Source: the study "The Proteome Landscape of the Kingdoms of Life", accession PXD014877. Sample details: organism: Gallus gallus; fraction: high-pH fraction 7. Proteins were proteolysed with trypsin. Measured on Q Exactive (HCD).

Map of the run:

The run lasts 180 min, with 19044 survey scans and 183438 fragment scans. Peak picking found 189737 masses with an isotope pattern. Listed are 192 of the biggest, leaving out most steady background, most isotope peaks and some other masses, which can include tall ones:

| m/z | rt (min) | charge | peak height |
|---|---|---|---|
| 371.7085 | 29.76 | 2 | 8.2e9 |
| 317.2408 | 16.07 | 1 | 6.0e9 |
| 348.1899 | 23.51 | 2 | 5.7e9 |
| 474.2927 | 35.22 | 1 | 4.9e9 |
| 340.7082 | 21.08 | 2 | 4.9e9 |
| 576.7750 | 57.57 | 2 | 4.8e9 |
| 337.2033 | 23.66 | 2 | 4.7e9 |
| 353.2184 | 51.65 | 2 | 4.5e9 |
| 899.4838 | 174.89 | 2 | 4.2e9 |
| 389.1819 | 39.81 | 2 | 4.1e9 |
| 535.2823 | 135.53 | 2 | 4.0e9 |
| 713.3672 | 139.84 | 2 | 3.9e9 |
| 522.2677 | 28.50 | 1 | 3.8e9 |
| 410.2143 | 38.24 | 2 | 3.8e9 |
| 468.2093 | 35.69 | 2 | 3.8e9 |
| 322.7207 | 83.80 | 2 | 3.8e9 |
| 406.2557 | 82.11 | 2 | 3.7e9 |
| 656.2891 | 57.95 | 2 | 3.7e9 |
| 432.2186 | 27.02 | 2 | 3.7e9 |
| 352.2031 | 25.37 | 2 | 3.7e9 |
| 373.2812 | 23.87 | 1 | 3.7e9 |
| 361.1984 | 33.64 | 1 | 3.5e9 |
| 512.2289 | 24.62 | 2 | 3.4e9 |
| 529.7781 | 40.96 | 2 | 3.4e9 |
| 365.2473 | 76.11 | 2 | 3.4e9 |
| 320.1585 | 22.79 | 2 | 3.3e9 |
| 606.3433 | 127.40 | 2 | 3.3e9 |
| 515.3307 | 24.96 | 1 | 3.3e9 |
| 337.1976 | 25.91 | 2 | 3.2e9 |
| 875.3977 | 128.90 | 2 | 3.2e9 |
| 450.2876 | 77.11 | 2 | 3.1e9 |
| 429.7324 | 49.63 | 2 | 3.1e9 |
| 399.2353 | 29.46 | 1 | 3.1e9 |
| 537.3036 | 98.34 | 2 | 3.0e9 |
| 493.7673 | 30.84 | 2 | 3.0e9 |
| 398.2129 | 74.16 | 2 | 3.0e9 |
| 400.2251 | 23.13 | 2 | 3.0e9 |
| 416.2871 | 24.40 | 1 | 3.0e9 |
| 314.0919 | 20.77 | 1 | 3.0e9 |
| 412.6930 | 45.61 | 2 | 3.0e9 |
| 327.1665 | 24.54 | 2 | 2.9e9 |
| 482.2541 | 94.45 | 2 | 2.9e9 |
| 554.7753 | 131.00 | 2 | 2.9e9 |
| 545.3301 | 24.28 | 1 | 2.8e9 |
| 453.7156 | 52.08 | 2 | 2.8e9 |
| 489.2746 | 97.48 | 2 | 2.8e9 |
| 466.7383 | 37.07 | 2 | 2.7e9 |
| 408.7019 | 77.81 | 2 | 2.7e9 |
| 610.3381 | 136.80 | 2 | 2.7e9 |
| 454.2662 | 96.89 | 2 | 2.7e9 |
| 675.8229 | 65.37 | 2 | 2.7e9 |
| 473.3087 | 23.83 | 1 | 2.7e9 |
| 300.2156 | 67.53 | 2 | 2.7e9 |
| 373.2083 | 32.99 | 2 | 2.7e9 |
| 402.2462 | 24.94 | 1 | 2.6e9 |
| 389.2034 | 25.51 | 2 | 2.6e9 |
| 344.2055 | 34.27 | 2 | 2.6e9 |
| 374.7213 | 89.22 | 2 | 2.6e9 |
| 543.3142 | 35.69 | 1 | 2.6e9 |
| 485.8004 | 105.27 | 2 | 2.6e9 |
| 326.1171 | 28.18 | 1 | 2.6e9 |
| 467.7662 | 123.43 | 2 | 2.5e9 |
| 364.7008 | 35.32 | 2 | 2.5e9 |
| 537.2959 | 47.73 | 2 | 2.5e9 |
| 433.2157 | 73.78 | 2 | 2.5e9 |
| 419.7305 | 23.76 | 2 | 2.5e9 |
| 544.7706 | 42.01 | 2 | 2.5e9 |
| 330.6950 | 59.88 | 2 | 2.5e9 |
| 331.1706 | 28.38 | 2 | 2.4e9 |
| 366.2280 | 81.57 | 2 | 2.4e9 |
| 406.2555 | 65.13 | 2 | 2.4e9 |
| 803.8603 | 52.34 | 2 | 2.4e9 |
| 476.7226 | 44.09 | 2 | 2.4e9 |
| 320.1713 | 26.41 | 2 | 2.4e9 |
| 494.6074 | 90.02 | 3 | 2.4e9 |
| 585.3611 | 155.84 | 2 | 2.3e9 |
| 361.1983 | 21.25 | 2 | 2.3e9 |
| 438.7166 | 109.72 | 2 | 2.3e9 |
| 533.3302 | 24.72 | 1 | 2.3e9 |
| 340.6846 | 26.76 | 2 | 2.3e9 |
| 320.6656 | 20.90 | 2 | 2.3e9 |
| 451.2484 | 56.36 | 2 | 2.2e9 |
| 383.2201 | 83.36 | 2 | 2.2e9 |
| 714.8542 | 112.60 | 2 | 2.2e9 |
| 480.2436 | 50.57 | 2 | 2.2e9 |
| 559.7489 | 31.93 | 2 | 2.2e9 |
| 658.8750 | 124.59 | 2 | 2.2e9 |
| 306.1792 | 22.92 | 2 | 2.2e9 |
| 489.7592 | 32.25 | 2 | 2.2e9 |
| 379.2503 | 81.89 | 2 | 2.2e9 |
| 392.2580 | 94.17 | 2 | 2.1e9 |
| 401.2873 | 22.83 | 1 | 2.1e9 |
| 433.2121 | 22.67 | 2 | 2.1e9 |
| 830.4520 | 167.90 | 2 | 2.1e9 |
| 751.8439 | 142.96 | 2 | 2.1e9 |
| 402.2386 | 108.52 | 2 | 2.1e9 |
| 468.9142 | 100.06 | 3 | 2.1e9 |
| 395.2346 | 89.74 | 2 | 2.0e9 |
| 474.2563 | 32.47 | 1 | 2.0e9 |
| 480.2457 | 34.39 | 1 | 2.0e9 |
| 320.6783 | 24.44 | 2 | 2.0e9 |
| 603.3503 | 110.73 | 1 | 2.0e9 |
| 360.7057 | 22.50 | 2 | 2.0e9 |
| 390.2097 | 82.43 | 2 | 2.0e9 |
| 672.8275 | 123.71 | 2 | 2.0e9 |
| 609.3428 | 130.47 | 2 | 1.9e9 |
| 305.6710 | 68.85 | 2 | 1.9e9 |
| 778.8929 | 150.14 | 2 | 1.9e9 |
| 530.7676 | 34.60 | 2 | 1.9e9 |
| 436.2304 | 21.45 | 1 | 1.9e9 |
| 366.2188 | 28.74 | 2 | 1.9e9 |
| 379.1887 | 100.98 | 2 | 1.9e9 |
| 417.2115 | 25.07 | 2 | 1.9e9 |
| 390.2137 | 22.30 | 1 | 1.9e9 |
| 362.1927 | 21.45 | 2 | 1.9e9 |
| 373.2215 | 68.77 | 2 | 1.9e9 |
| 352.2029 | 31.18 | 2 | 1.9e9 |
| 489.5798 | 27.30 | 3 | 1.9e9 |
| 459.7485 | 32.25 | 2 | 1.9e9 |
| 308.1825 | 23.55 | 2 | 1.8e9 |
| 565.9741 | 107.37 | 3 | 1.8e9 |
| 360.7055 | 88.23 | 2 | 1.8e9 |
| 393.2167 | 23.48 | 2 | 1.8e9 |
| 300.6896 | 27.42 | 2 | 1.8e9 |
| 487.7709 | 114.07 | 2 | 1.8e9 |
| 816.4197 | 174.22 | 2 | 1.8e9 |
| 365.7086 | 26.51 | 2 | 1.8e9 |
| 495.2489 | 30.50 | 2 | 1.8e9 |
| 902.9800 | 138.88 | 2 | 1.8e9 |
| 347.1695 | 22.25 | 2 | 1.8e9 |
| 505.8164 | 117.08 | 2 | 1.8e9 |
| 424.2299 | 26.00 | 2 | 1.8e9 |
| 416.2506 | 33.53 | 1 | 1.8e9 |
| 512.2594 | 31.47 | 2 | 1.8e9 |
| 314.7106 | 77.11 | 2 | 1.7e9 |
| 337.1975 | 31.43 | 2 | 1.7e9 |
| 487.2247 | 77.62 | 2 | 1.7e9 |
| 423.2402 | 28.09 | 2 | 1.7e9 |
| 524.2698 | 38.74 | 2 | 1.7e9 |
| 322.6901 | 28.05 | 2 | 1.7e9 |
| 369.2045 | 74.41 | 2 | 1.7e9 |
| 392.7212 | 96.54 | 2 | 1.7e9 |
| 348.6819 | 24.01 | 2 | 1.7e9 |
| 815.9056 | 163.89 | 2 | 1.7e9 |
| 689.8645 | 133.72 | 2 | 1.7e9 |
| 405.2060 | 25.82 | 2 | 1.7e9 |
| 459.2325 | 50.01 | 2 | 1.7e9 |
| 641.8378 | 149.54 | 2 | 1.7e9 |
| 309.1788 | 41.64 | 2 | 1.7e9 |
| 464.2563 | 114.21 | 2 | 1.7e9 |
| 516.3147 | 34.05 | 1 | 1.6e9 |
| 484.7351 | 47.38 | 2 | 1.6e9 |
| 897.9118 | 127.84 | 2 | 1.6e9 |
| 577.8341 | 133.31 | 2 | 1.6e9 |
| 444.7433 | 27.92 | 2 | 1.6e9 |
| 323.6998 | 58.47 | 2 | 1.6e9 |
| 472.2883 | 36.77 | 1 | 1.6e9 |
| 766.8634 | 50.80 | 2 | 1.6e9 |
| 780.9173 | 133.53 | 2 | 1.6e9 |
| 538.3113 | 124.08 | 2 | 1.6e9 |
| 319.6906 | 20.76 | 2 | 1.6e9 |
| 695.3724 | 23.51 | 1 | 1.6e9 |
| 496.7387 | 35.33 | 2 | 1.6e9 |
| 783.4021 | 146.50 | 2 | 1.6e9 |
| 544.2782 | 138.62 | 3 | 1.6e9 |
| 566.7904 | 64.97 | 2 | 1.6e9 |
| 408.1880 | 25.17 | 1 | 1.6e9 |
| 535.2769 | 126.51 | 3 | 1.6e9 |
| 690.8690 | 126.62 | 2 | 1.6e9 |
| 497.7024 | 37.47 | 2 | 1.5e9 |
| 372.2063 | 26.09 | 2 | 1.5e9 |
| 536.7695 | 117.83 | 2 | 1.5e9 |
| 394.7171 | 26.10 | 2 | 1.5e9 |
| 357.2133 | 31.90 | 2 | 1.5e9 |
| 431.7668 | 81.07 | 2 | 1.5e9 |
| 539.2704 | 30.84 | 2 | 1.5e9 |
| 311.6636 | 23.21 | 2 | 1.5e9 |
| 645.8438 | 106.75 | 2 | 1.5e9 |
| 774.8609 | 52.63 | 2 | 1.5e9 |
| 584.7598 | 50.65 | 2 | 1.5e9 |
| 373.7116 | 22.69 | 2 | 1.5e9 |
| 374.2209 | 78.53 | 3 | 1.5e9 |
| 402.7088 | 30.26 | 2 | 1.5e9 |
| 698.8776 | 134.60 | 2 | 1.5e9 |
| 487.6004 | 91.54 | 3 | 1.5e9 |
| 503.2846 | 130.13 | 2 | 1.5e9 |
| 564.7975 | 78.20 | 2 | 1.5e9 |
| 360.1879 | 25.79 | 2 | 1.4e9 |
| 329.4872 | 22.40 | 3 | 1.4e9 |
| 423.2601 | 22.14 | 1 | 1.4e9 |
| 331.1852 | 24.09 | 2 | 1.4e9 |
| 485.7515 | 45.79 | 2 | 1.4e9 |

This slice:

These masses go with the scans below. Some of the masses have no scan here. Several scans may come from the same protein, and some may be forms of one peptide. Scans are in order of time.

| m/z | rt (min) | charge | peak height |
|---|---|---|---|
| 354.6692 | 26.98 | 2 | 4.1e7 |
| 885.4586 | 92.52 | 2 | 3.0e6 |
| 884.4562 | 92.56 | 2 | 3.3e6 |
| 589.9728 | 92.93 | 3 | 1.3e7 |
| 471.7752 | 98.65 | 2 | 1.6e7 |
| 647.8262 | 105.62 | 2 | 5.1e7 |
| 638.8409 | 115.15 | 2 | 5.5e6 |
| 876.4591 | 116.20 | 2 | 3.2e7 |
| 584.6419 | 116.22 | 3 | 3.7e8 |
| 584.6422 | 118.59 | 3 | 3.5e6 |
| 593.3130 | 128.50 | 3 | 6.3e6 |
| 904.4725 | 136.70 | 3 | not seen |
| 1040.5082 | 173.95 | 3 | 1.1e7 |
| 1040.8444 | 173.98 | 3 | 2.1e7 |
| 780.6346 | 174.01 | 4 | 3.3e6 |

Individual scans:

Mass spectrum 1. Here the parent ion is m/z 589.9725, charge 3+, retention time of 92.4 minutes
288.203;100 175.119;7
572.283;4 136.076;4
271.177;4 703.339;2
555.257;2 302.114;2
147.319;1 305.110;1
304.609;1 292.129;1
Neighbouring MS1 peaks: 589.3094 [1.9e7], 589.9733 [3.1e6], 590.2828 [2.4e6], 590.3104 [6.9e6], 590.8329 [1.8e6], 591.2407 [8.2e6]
Proposed sequence: LGM[+15.9949]DISATNAVHIANPK
Certainty: tentative
From: Phenylalanine--tRNA ligase beta subunit (FARSB, Q5ZJ61), if the peptide is right
Peak identities: none made

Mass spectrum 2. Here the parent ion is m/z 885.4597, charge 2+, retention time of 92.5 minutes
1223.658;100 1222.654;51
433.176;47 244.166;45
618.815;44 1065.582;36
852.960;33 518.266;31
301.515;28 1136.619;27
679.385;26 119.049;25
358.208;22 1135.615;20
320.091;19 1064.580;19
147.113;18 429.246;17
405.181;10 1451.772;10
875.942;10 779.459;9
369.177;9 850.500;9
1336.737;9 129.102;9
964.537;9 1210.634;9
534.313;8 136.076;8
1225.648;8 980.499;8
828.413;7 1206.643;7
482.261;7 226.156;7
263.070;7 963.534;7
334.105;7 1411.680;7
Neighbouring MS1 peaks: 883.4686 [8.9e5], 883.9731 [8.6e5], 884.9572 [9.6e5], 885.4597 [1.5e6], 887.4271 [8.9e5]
Proposed sequence: LGM[+15.9949]DISATNAVHIANPK with an M+2 precursor
Certainty: firm
From: Phenylalanine--tRNA ligase beta subunit (FARSB, Q5ZJ61)
Peak identities: 147.113 -> y1, 244.166 -> y2, 358.208 -> y3, 429.246 -> y4, 679.385 -> y6, 963.534 -> y9, 1064.580 -> y10, 1135.615 -> y11, 1222.654 -> y12, 433.176 -> b4, 129.102 -> y1-H2O, 226.156 -> y2-H2O, 369.177 -> b4-CH4SO, 482.261 -> b5-CH4SO, 405.181 -> a4, 875.942 -> prec-NH3^2, 320.091 -> internal GM[+15.9949]D, 964.537 -> y9+i, 1065.582 -> y10+i, 1136.619 -> y11+i, 1223.658 -> y12+i

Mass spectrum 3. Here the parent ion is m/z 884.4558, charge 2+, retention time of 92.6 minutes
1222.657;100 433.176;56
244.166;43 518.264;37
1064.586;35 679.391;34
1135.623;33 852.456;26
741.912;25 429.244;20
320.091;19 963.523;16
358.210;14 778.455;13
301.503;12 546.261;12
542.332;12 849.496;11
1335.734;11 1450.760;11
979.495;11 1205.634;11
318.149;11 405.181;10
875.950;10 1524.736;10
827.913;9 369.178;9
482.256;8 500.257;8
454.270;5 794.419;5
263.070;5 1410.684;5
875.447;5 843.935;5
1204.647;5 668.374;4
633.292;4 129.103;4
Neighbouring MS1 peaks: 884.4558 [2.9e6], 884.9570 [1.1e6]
Proposed sequence: LGM[+15.9949]DISATNAVHIANPK
Certainty: firm
From: Phenylalanine--tRNA ligase beta subunit (FARSB, Q5ZJ61)
Peak identities: 244.166 -> y2, 358.210 -> y3, 429.244 -> y4, 542.332 -> y5, 679.391 -> y6, 778.455 -> y7, 849.496 -> y8, 963.523 -> y9, 1064.586 -> y10, 1135.623 -> y11, 1222.657 -> y12, 1335.734 -> y13, 668.374 -> y13^2, 1450.760 -> y14, 827.913 -> y16^2, 318.149 -> b3, 433.176 -> b4, 546.261 -> b5, 633.292 -> b6, 1410.684 -> b14, 1524.736 -> b15, 129.103 -> y1-H2O, 1204.647 -> y12-H2O, 1205.634 -> y12-NH3, 369.178 -> b4-CH4SO, 405.181 -> a4, 518.264 -> a5, 852.456 -> prec-CH4SO^2, 875.447 -> prec-H2O^2, 875.950 -> prec-NH3^2, 263.070 -> internal M[+15.9949]D, 320.091 -> internal GM[+15.9949]D

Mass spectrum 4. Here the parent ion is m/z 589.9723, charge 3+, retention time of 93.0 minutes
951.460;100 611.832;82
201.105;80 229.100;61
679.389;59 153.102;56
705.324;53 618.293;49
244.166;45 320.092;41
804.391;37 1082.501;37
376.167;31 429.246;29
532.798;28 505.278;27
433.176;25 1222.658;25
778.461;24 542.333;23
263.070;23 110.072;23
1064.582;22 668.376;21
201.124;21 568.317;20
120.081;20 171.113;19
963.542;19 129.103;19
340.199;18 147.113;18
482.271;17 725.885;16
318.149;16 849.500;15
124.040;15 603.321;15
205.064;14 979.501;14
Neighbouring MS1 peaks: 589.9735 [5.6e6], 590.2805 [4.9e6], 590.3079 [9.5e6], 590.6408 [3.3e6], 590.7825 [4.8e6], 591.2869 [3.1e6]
Same neutral mass as scan 3, at another charge and at about the same time. Recurring here: scan 3's y5, y6, y7, y8, y9, y10, y12 and y13^2.
Proposed sequence: LGM[+15.9949]DISATNAVHIANPK
Certainty: firm
From: Phenylalanine--tRNA ligase beta subunit (FARSB, Q5ZJ61)
Peak identities: 147.113 -> y1, 244.166 -> y2, 429.246 -> y4, 542.333 -> y5, 679.389 -> y6, 340.199 -> y6^2, 778.461 -> y7, 849.500 -> y8, 963.542 -> y9, 482.271 -> y9^2, 1064.582 -> y10, 532.798 -> y10^2, 568.317 -> y11^2, 1222.658 -> y12, 611.832 -> y12^2, 668.376 -> y13^2, 725.885 -> y14^2, 171.113 -> b2, 318.149 -> b3, 433.176 -> b4, 129.103 -> y1-H2O, 603.321 -> y12-NH3^2, 153.102 -> b2-H2O, 201.124 -> internal IS, 205.064 -> internal GM[+15.9949], 263.070 -> internal M[+15.9949]D, 320.092 -> internal GM[+15.9949]D, 110.072 -> imm. H

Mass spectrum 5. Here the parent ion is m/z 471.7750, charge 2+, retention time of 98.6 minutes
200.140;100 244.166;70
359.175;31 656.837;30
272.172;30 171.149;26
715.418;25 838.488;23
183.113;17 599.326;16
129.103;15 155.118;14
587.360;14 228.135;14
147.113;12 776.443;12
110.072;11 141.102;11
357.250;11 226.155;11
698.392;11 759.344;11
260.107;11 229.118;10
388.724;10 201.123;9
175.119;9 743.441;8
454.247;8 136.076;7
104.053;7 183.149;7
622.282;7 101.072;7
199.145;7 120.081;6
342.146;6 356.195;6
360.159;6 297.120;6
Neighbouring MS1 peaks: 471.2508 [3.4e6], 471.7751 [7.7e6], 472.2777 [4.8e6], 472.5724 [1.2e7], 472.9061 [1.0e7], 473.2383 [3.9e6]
Proposed sequence: NIQMVIPK
Certainty: firm
From: Phenylalanine--tRNA ligase beta subunit (FARSB, Q5ZJ61)
Peak identities: 147.113 -> y1, 244.166 -> y2, 357.250 -> y3, 587.360 -> y5, 715.418 -> y6, 228.135 -> b2, 356.195 -> b3, 129.103 -> y1-H2O, 226.155 -> y2-H2O, 698.392 -> y6-NH3, 200.140 -> a2, 260.107 -> internal QM, 359.175 -> internal QMV, 101.072 -> imm. Q, 104.053 -> imm. M

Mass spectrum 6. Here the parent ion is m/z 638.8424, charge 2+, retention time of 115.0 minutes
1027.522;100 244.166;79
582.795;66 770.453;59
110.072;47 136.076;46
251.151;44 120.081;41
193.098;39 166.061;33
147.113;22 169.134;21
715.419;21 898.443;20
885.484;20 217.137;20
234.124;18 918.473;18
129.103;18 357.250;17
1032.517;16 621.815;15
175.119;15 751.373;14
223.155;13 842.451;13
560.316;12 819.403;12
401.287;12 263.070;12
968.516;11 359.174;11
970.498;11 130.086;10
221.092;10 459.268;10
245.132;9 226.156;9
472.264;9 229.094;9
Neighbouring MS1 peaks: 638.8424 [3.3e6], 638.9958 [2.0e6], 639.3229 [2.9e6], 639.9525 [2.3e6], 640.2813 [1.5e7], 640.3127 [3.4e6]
Against scan 5, the neutral mass is about 334.13 Da heavier. Shared peaks include scan 5's y1, y2, y3 and y6.
Proposed sequence: GYNNIQMVIPK
Certainty: firm
From: Phenylalanine--tRNA ligase beta subunit (FARSB, Q5ZJ61)
Peak identities: 147.113 -> y1, 244.166 -> y2, 357.250 -> y3, 715.419 -> y6, 221.092 -> b2, 129.103 -> y1-H2O, 130.086 -> y1-NH3, 226.156 -> y2-H2O, 193.098 -> a2, 359.174 -> internal QMV, 136.076 -> imm. Y

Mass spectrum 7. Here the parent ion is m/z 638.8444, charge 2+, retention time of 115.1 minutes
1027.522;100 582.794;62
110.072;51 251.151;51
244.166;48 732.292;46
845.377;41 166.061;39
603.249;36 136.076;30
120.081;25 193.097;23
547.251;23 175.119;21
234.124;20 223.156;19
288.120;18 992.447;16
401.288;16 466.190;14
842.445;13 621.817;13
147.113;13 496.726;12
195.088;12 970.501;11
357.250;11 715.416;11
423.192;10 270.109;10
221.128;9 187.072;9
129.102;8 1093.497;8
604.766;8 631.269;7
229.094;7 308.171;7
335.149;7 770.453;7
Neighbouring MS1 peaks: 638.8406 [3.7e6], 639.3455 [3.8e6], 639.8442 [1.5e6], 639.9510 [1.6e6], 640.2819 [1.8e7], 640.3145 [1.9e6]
Proposed sequence: GYNNIQMVIPK
Certainty: tentative
From: Phenylalanine--tRNA ligase beta subunit (FARSB, Q5ZJ61), if the peptide is right
Peak identities: 147.113 -> y1, 244.166 -> y2, 357.250 -> y3, 715.416 -> y6, 129.102 -> y1-H2O, 193.097 -> a2, 136.076 -> imm. Y

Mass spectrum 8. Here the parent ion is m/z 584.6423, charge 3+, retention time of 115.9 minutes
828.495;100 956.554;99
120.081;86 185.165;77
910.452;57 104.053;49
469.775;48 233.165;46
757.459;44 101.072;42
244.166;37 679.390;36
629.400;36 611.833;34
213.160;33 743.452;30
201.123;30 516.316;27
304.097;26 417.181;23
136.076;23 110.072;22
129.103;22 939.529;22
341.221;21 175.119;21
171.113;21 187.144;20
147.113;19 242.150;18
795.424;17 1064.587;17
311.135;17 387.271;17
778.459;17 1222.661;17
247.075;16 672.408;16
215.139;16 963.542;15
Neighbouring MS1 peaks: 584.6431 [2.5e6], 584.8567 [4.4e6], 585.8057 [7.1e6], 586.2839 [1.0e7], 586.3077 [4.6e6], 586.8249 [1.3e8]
Relative to scan 4, the neutral mass is about 15.99 Da lighter. The peaks in common include scan 4's y1, y2, y6, y7, y9, y10, y12 and y12^2. Shifted by that mass: scan 4's b4 to 417.181.
Proposed sequence: LGMDISATNAVHIANPK
Certainty: firm
From: Phenylalanine--tRNA ligase beta subunit (FARSB, Q5ZJ61)
Peak identities: 147.113 -> y1, 244.166 -> y2, 679.390 -> y6, 778.459 -> y7, 963.542 -> y9, 1064.587 -> y10, 1222.661 -> y12, 611.833 -> y12^2, 171.113 -> b2, 417.181 -> b4, 129.103 -> y1-H2O, 304.097 -> internal GMD, 104.053 -> imm. M, 110.072 -> imm. H
Likely interfering peptide: VLQAQLEVLR, charge 2, m/z 584.86; its peaks: 175.119 -> y1, 213.160 -> b2, 341.221 -> b3, 387.271 -> y3, 516.316 -> y4, 629.400 -> y5, 757.459 -> y6, 828.495 -> y7, 956.554 -> y8

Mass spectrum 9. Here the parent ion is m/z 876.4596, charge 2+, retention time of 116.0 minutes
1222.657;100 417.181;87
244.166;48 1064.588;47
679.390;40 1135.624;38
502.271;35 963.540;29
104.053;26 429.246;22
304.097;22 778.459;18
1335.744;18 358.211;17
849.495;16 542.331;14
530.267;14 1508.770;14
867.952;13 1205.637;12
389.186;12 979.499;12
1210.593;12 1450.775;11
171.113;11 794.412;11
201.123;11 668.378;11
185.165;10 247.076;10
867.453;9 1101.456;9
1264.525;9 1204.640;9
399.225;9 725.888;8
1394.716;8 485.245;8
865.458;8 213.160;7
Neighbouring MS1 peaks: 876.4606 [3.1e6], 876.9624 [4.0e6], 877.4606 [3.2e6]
Same neutral mass as scan 8, in a different charge state and at about the same time. Shared peaks include scan 8's b2, b4, y2, y6, y7, y9, y10 and y12.
Proposed sequence: LGMDISATNAVHIANPK
Certainty: firm
From: Phenylalanine--tRNA ligase beta subunit (FARSB, Q5ZJ61)
Peak identities: 244.166 -> y2, 358.211 -> y3, 429.246 -> y4, 542.331 -> y5, 679.390 -> y6, 778.459 -> y7, 849.495 -> y8, 963.540 -> y9, 1064.588 -> y10, 1135.624 -> y11, 1222.657 -> y12, 1335.744 -> y13, 668.378 -> y13^2, 1450.775 -> y14, 725.888 -> y14^2, 171.113 -> b2, 417.181 -> b4, 530.267 -> b5, 1210.593 -> b12, 1394.716 -> b14, 1508.770 -> b15, 1204.640 -> y12-H2O, 1205.637 -> y12-NH3, 389.186 -> a4, 502.271 -> a5, 867.453 -> prec-H2O^2, 867.952 -> prec-NH3^2, 201.123 -> internal IS, 247.076 -> internal MD, 304.097 -> internal GMD, 104.053 -> imm. M

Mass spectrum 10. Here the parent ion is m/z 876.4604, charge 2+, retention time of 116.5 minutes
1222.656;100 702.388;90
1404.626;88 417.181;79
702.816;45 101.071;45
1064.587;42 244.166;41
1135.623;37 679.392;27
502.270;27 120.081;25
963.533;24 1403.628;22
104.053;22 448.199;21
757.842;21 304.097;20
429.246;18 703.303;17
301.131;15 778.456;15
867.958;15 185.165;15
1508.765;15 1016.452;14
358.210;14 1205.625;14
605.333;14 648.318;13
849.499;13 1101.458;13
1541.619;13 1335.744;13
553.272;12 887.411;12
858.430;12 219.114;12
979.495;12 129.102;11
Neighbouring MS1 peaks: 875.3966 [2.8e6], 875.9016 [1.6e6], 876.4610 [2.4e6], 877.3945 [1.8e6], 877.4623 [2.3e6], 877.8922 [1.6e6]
Same neutral mass as scan 8, in a different charge state. The peaks in common include scan 8's b4, y2, y6, y7, y9, y10 and y12.
Proposed sequence: LGMDISATNAVHIANPK
Certainty: firm
From: Phenylalanine--tRNA ligase beta subunit (FARSB, Q5ZJ61)
Peak identities: 244.166 -> y2, 358.210 -> y3, 429.246 -> y4, 679.392 -> y6, 778.456 -> y7, 849.499 -> y8, 963.533 -> y9, 1064.587 -> y10, 1135.623 -> y11, 1222.656 -> y12, 1335.744 -> y13, 417.181 -> b4, 1508.765 -> b15, 129.102 -> y1-H2O, 1205.625 -> y12-NH3, 867.958 -> prec-NH3^2, 304.097 -> internal GMD, 104.053 -> imm. M

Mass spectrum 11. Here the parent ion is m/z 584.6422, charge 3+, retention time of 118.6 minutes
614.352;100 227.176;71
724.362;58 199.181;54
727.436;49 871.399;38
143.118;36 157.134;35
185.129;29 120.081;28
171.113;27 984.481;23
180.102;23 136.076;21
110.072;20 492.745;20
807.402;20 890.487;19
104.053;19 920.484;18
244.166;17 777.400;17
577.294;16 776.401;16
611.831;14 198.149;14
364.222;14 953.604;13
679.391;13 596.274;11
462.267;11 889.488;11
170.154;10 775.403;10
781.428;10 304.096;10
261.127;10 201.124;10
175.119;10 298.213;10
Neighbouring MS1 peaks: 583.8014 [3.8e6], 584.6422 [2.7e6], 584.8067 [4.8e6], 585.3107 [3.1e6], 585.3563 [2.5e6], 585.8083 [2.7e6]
Same neutral mass as scan 9, at another charge, but 3 min later. The peaks in common include that scan's b2, y2 and y6.
Proposed sequence: LGMDISATNAVHIANPK
Certainty: good
From: Phenylalanine--tRNA ligase beta subunit (FARSB, Q5ZJ61)
Peak identities: 244.166 -> y2, 679.391 -> y6, 611.831 -> y12^2, 171.113 -> b2, 143.118 -> a2, 104.053 -> imm. M, 110.072 -> imm. H

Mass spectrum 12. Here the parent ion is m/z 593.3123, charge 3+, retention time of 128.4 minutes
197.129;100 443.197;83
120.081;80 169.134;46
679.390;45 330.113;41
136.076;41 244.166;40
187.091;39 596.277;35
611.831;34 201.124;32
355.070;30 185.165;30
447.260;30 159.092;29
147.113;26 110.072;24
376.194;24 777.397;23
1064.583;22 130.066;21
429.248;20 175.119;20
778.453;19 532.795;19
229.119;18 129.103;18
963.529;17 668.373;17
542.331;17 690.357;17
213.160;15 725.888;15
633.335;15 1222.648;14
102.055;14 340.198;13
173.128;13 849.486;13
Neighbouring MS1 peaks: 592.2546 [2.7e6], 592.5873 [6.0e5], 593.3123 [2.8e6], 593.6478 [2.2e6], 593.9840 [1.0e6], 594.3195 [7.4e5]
Relative to scan 10, this peptide measures about 26.01 Da heavier. Recurring here: that scan's y2, y4, y6, y7, y8, y9, y10 and y12. Shifted by that mass: scan 10's b4 to 443.197.
Proposed sequence: [+26.0157]-LGMDISATNAVHIANPK
Certainty: good
From: Phenylalanine--tRNA ligase beta subunit (FARSB, Q5ZJ61)
Peak identities: 147.113 -> y1, 244.166 -> y2, 429.248 -> y4, 542.331 -> y5, 679.390 -> y6, 340.198 -> y6^2, 778.453 -> y7, 849.486 -> y8, 963.529 -> y9, 1064.583 -> y10, 532.795 -> y10^2, 1222.648 -> y12, 611.831 -> y12^2, 668.373 -> y13^2, 725.888 -> y14^2, 197.129 -> b2, 443.197 -> b4, 129.103 -> y1-H2O, 169.134 -> a2, 173.128 -> internal IS-CO, 201.124 -> internal IS, 229.119 -> internal DI, 110.072 -> imm. H

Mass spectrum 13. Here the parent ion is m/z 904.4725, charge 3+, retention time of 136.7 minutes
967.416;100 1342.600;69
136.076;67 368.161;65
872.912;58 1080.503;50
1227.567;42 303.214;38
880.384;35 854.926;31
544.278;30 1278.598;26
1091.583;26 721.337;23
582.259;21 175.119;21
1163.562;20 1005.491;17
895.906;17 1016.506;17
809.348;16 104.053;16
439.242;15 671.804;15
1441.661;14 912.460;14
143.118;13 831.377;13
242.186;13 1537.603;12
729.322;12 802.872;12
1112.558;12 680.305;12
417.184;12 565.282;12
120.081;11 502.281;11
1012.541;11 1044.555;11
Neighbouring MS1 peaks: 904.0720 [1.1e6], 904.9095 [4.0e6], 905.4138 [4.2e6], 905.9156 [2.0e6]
Proposed sequence: LGMDISATNAVHIANPK[+57.0215]TAEFQVAR
Certainty: speculative
Runners-up: LGMDISATNAVH[+57.0215]IANPKTAEFQVAR (speculative); SMAAAAASLGGPRANTVLERVEGAQQR (speculative)
From: Phenylalanine--tRNA ligase beta subunit (FARSB, Q5ZJ61), if the peptide is right
Peak identities for the first candidate: 175.119 -> y1, 1012.541 -> y18^2, 1091.583 -> y20^2, 417.184 -> b4, 143.118 -> a2, 104.053 -> imm. M, 120.081 -> imm. F

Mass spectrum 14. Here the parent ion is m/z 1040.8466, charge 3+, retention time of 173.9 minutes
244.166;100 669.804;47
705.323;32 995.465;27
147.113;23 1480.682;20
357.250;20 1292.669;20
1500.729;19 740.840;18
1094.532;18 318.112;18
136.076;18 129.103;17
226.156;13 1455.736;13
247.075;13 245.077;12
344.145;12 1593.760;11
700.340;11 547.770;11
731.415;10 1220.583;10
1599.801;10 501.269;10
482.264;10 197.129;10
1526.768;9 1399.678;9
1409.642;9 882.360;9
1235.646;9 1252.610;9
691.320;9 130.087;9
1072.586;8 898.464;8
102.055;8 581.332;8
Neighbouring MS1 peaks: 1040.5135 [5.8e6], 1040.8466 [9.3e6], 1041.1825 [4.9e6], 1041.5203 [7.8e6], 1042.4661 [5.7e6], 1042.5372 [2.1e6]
Proposed sequence: ADVIHAC[+57.0215]DIVEDAAIAYGYNNIQM[+15.9949]VIPK with an M+1 precursor
Certainty: firm
From: Phenylalanine--tRNA ligase beta subunit (FARSB, Q5ZJ61)
Peak identities: 147.113 -> y1, 244.166 -> y2, 357.250 -> y3, 731.415 -> y6, 1072.586 -> y9, 1235.646 -> y10, 1292.669 -> y11, 1455.736 -> y12, 1526.768 -> y13, 995.465 -> b9, 1094.532 -> b10, 547.770 -> b10^2, 669.804 -> b12^2, 1409.642 -> b13, 705.323 -> b13^2, 1480.682 -> b14, 740.840 -> b14^2, 1593.760 -> b15, 129.103 -> y1-H2O, 130.087 -> y1-NH3, 226.156 -> y2-H2O, 245.077 -> internal ED, 344.145 -> internal VED, 102.055 -> imm. E, 136.076 -> imm. Y

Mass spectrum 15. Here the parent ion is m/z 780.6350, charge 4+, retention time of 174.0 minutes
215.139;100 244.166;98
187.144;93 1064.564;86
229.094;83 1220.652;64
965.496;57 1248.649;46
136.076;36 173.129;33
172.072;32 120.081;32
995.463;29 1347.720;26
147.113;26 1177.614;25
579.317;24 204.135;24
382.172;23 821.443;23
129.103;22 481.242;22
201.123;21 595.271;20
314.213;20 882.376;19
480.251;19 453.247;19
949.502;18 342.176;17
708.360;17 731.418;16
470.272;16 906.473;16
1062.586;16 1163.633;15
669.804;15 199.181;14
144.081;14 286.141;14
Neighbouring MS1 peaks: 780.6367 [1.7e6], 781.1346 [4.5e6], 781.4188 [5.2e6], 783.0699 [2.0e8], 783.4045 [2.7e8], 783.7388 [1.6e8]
Proposed sequence: ADVIHAC[+57.0215]DIVEDAAIAYGYNNIQM[+15.9949]VIPK
Certainty: good
From: Phenylalanine--tRNA ligase beta subunit (FARSB, Q5ZJ61)
Peak identities: 147.113 -> y1, 244.166 -> y2, 731.418 -> y6, 286.141 -> b3, 882.376 -> b8, 995.463 -> b9, 669.804 -> b12^2, 129.103 -> y1-H2O, 136.076 -> imm. Y
Likely interfering peptide: NGGLGVVSDAIFDLGK, charge 2, m/z 781.42; its peaks: 172.072 -> b2, 204.135 -> y2, 229.094 -> b3, 342.176 -> b4, 579.317 -> y5, 965.496 -> y9, 1064.564 -> y10, 1163.633 -> y11, 1220.652 -> y12

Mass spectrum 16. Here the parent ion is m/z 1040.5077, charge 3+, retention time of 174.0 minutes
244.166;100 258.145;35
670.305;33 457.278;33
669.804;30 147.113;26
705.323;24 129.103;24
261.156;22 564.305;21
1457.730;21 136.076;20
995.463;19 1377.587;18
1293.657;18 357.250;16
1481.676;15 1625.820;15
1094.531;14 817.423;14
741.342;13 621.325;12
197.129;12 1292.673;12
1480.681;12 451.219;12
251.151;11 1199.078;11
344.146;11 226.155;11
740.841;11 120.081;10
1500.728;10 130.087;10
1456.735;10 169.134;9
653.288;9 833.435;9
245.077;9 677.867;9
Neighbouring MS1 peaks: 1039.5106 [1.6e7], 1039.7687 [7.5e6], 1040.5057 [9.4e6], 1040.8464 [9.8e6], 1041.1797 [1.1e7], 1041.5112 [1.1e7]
Same neutral mass as scan 15, at another charge and at about the same time. Shared peaks include that scan's b9, b12^2, y1 and y2.
Proposed sequence: ADVIHAC[+57.0215]DIVEDAAIAYGYNNIQM[+15.9949]VIPK
Certainty: good
From: Phenylalanine--tRNA ligase beta subunit (FARSB, Q5ZJ61)
Peak identities: 147.113 -> y1, 244.166 -> y2, 357.250 -> y3, 1292.673 -> y11, 995.463 -> b9, 1094.531 -> b10, 669.804 -> b12^2, 705.323 -> b13^2, 1480.681 -> b14, 740.841 -> b14^2, 129.103 -> y1-H2O, 130.087 -> y1-NH3, 226.155 -> y2-H2O, 258.145 -> a3, 245.077 -> internal ED, 251.151 -> internal IH, 344.146 -> internal VED, 136.076 -> imm. Y, 670.305 -> b12^2+i, 741.342 -> b14^2+i, 1481.676 -> b14+i

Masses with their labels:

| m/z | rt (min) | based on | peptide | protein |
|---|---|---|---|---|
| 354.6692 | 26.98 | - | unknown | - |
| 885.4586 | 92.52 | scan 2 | LGM[+15.9949]DISATNAVHIANPK with an M+2 precursor | FARSB |
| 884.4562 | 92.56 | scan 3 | LGM[+15.9949]DISATNAVHIANPK | FARSB |
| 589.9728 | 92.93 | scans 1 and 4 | LGM[+15.9949]DISATNAVHIANPK | FARSB |
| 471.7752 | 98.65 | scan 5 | NIQMVIPK | FARSB |
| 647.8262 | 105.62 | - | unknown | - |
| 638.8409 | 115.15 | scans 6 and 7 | GYNNIQMVIPK | FARSB |
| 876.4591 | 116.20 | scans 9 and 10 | LGMDISATNAVHIANPK | FARSB |
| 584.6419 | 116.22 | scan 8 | LGMDISATNAVHIANPK | FARSB |
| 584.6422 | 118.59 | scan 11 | LGMDISATNAVHIANPK | FARSB |
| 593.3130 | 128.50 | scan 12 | [+26.0157]-LGMDISATNAVHIANPK | FARSB |
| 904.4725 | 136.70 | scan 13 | LGMDISATNAVHIANPK[+57.0215]TAEFQVAR (only a guess) | FARSB, if the peptide is right |
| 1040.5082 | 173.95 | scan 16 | ADVIHAC[+57.0215]DIVEDAAIAYGYNNIQM[+15.9949]VIPK | FARSB |
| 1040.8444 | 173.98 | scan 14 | ADVIHAC[+57.0215]DIVEDAAIAYGYNNIQM[+15.9949]VIPK with an M+1 precursor | FARSB |
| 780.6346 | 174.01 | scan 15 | ADVIHAC[+57.0215]DIVEDAAIAYGYNNIQM[+15.9949]VIPK | FARSB |

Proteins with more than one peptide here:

- Scans 2, 3, 4, 5, 6, 8, 9, 10, 11, 12, 14, 15 and 16: 4 peptides of Phenylalanine--tRNA ligase beta subunit (FARSB, Q5ZJ61). These scans cover residues 357-384 and 428-444 of its 589 residues. Scans 1, 7 and 13 may belong here too.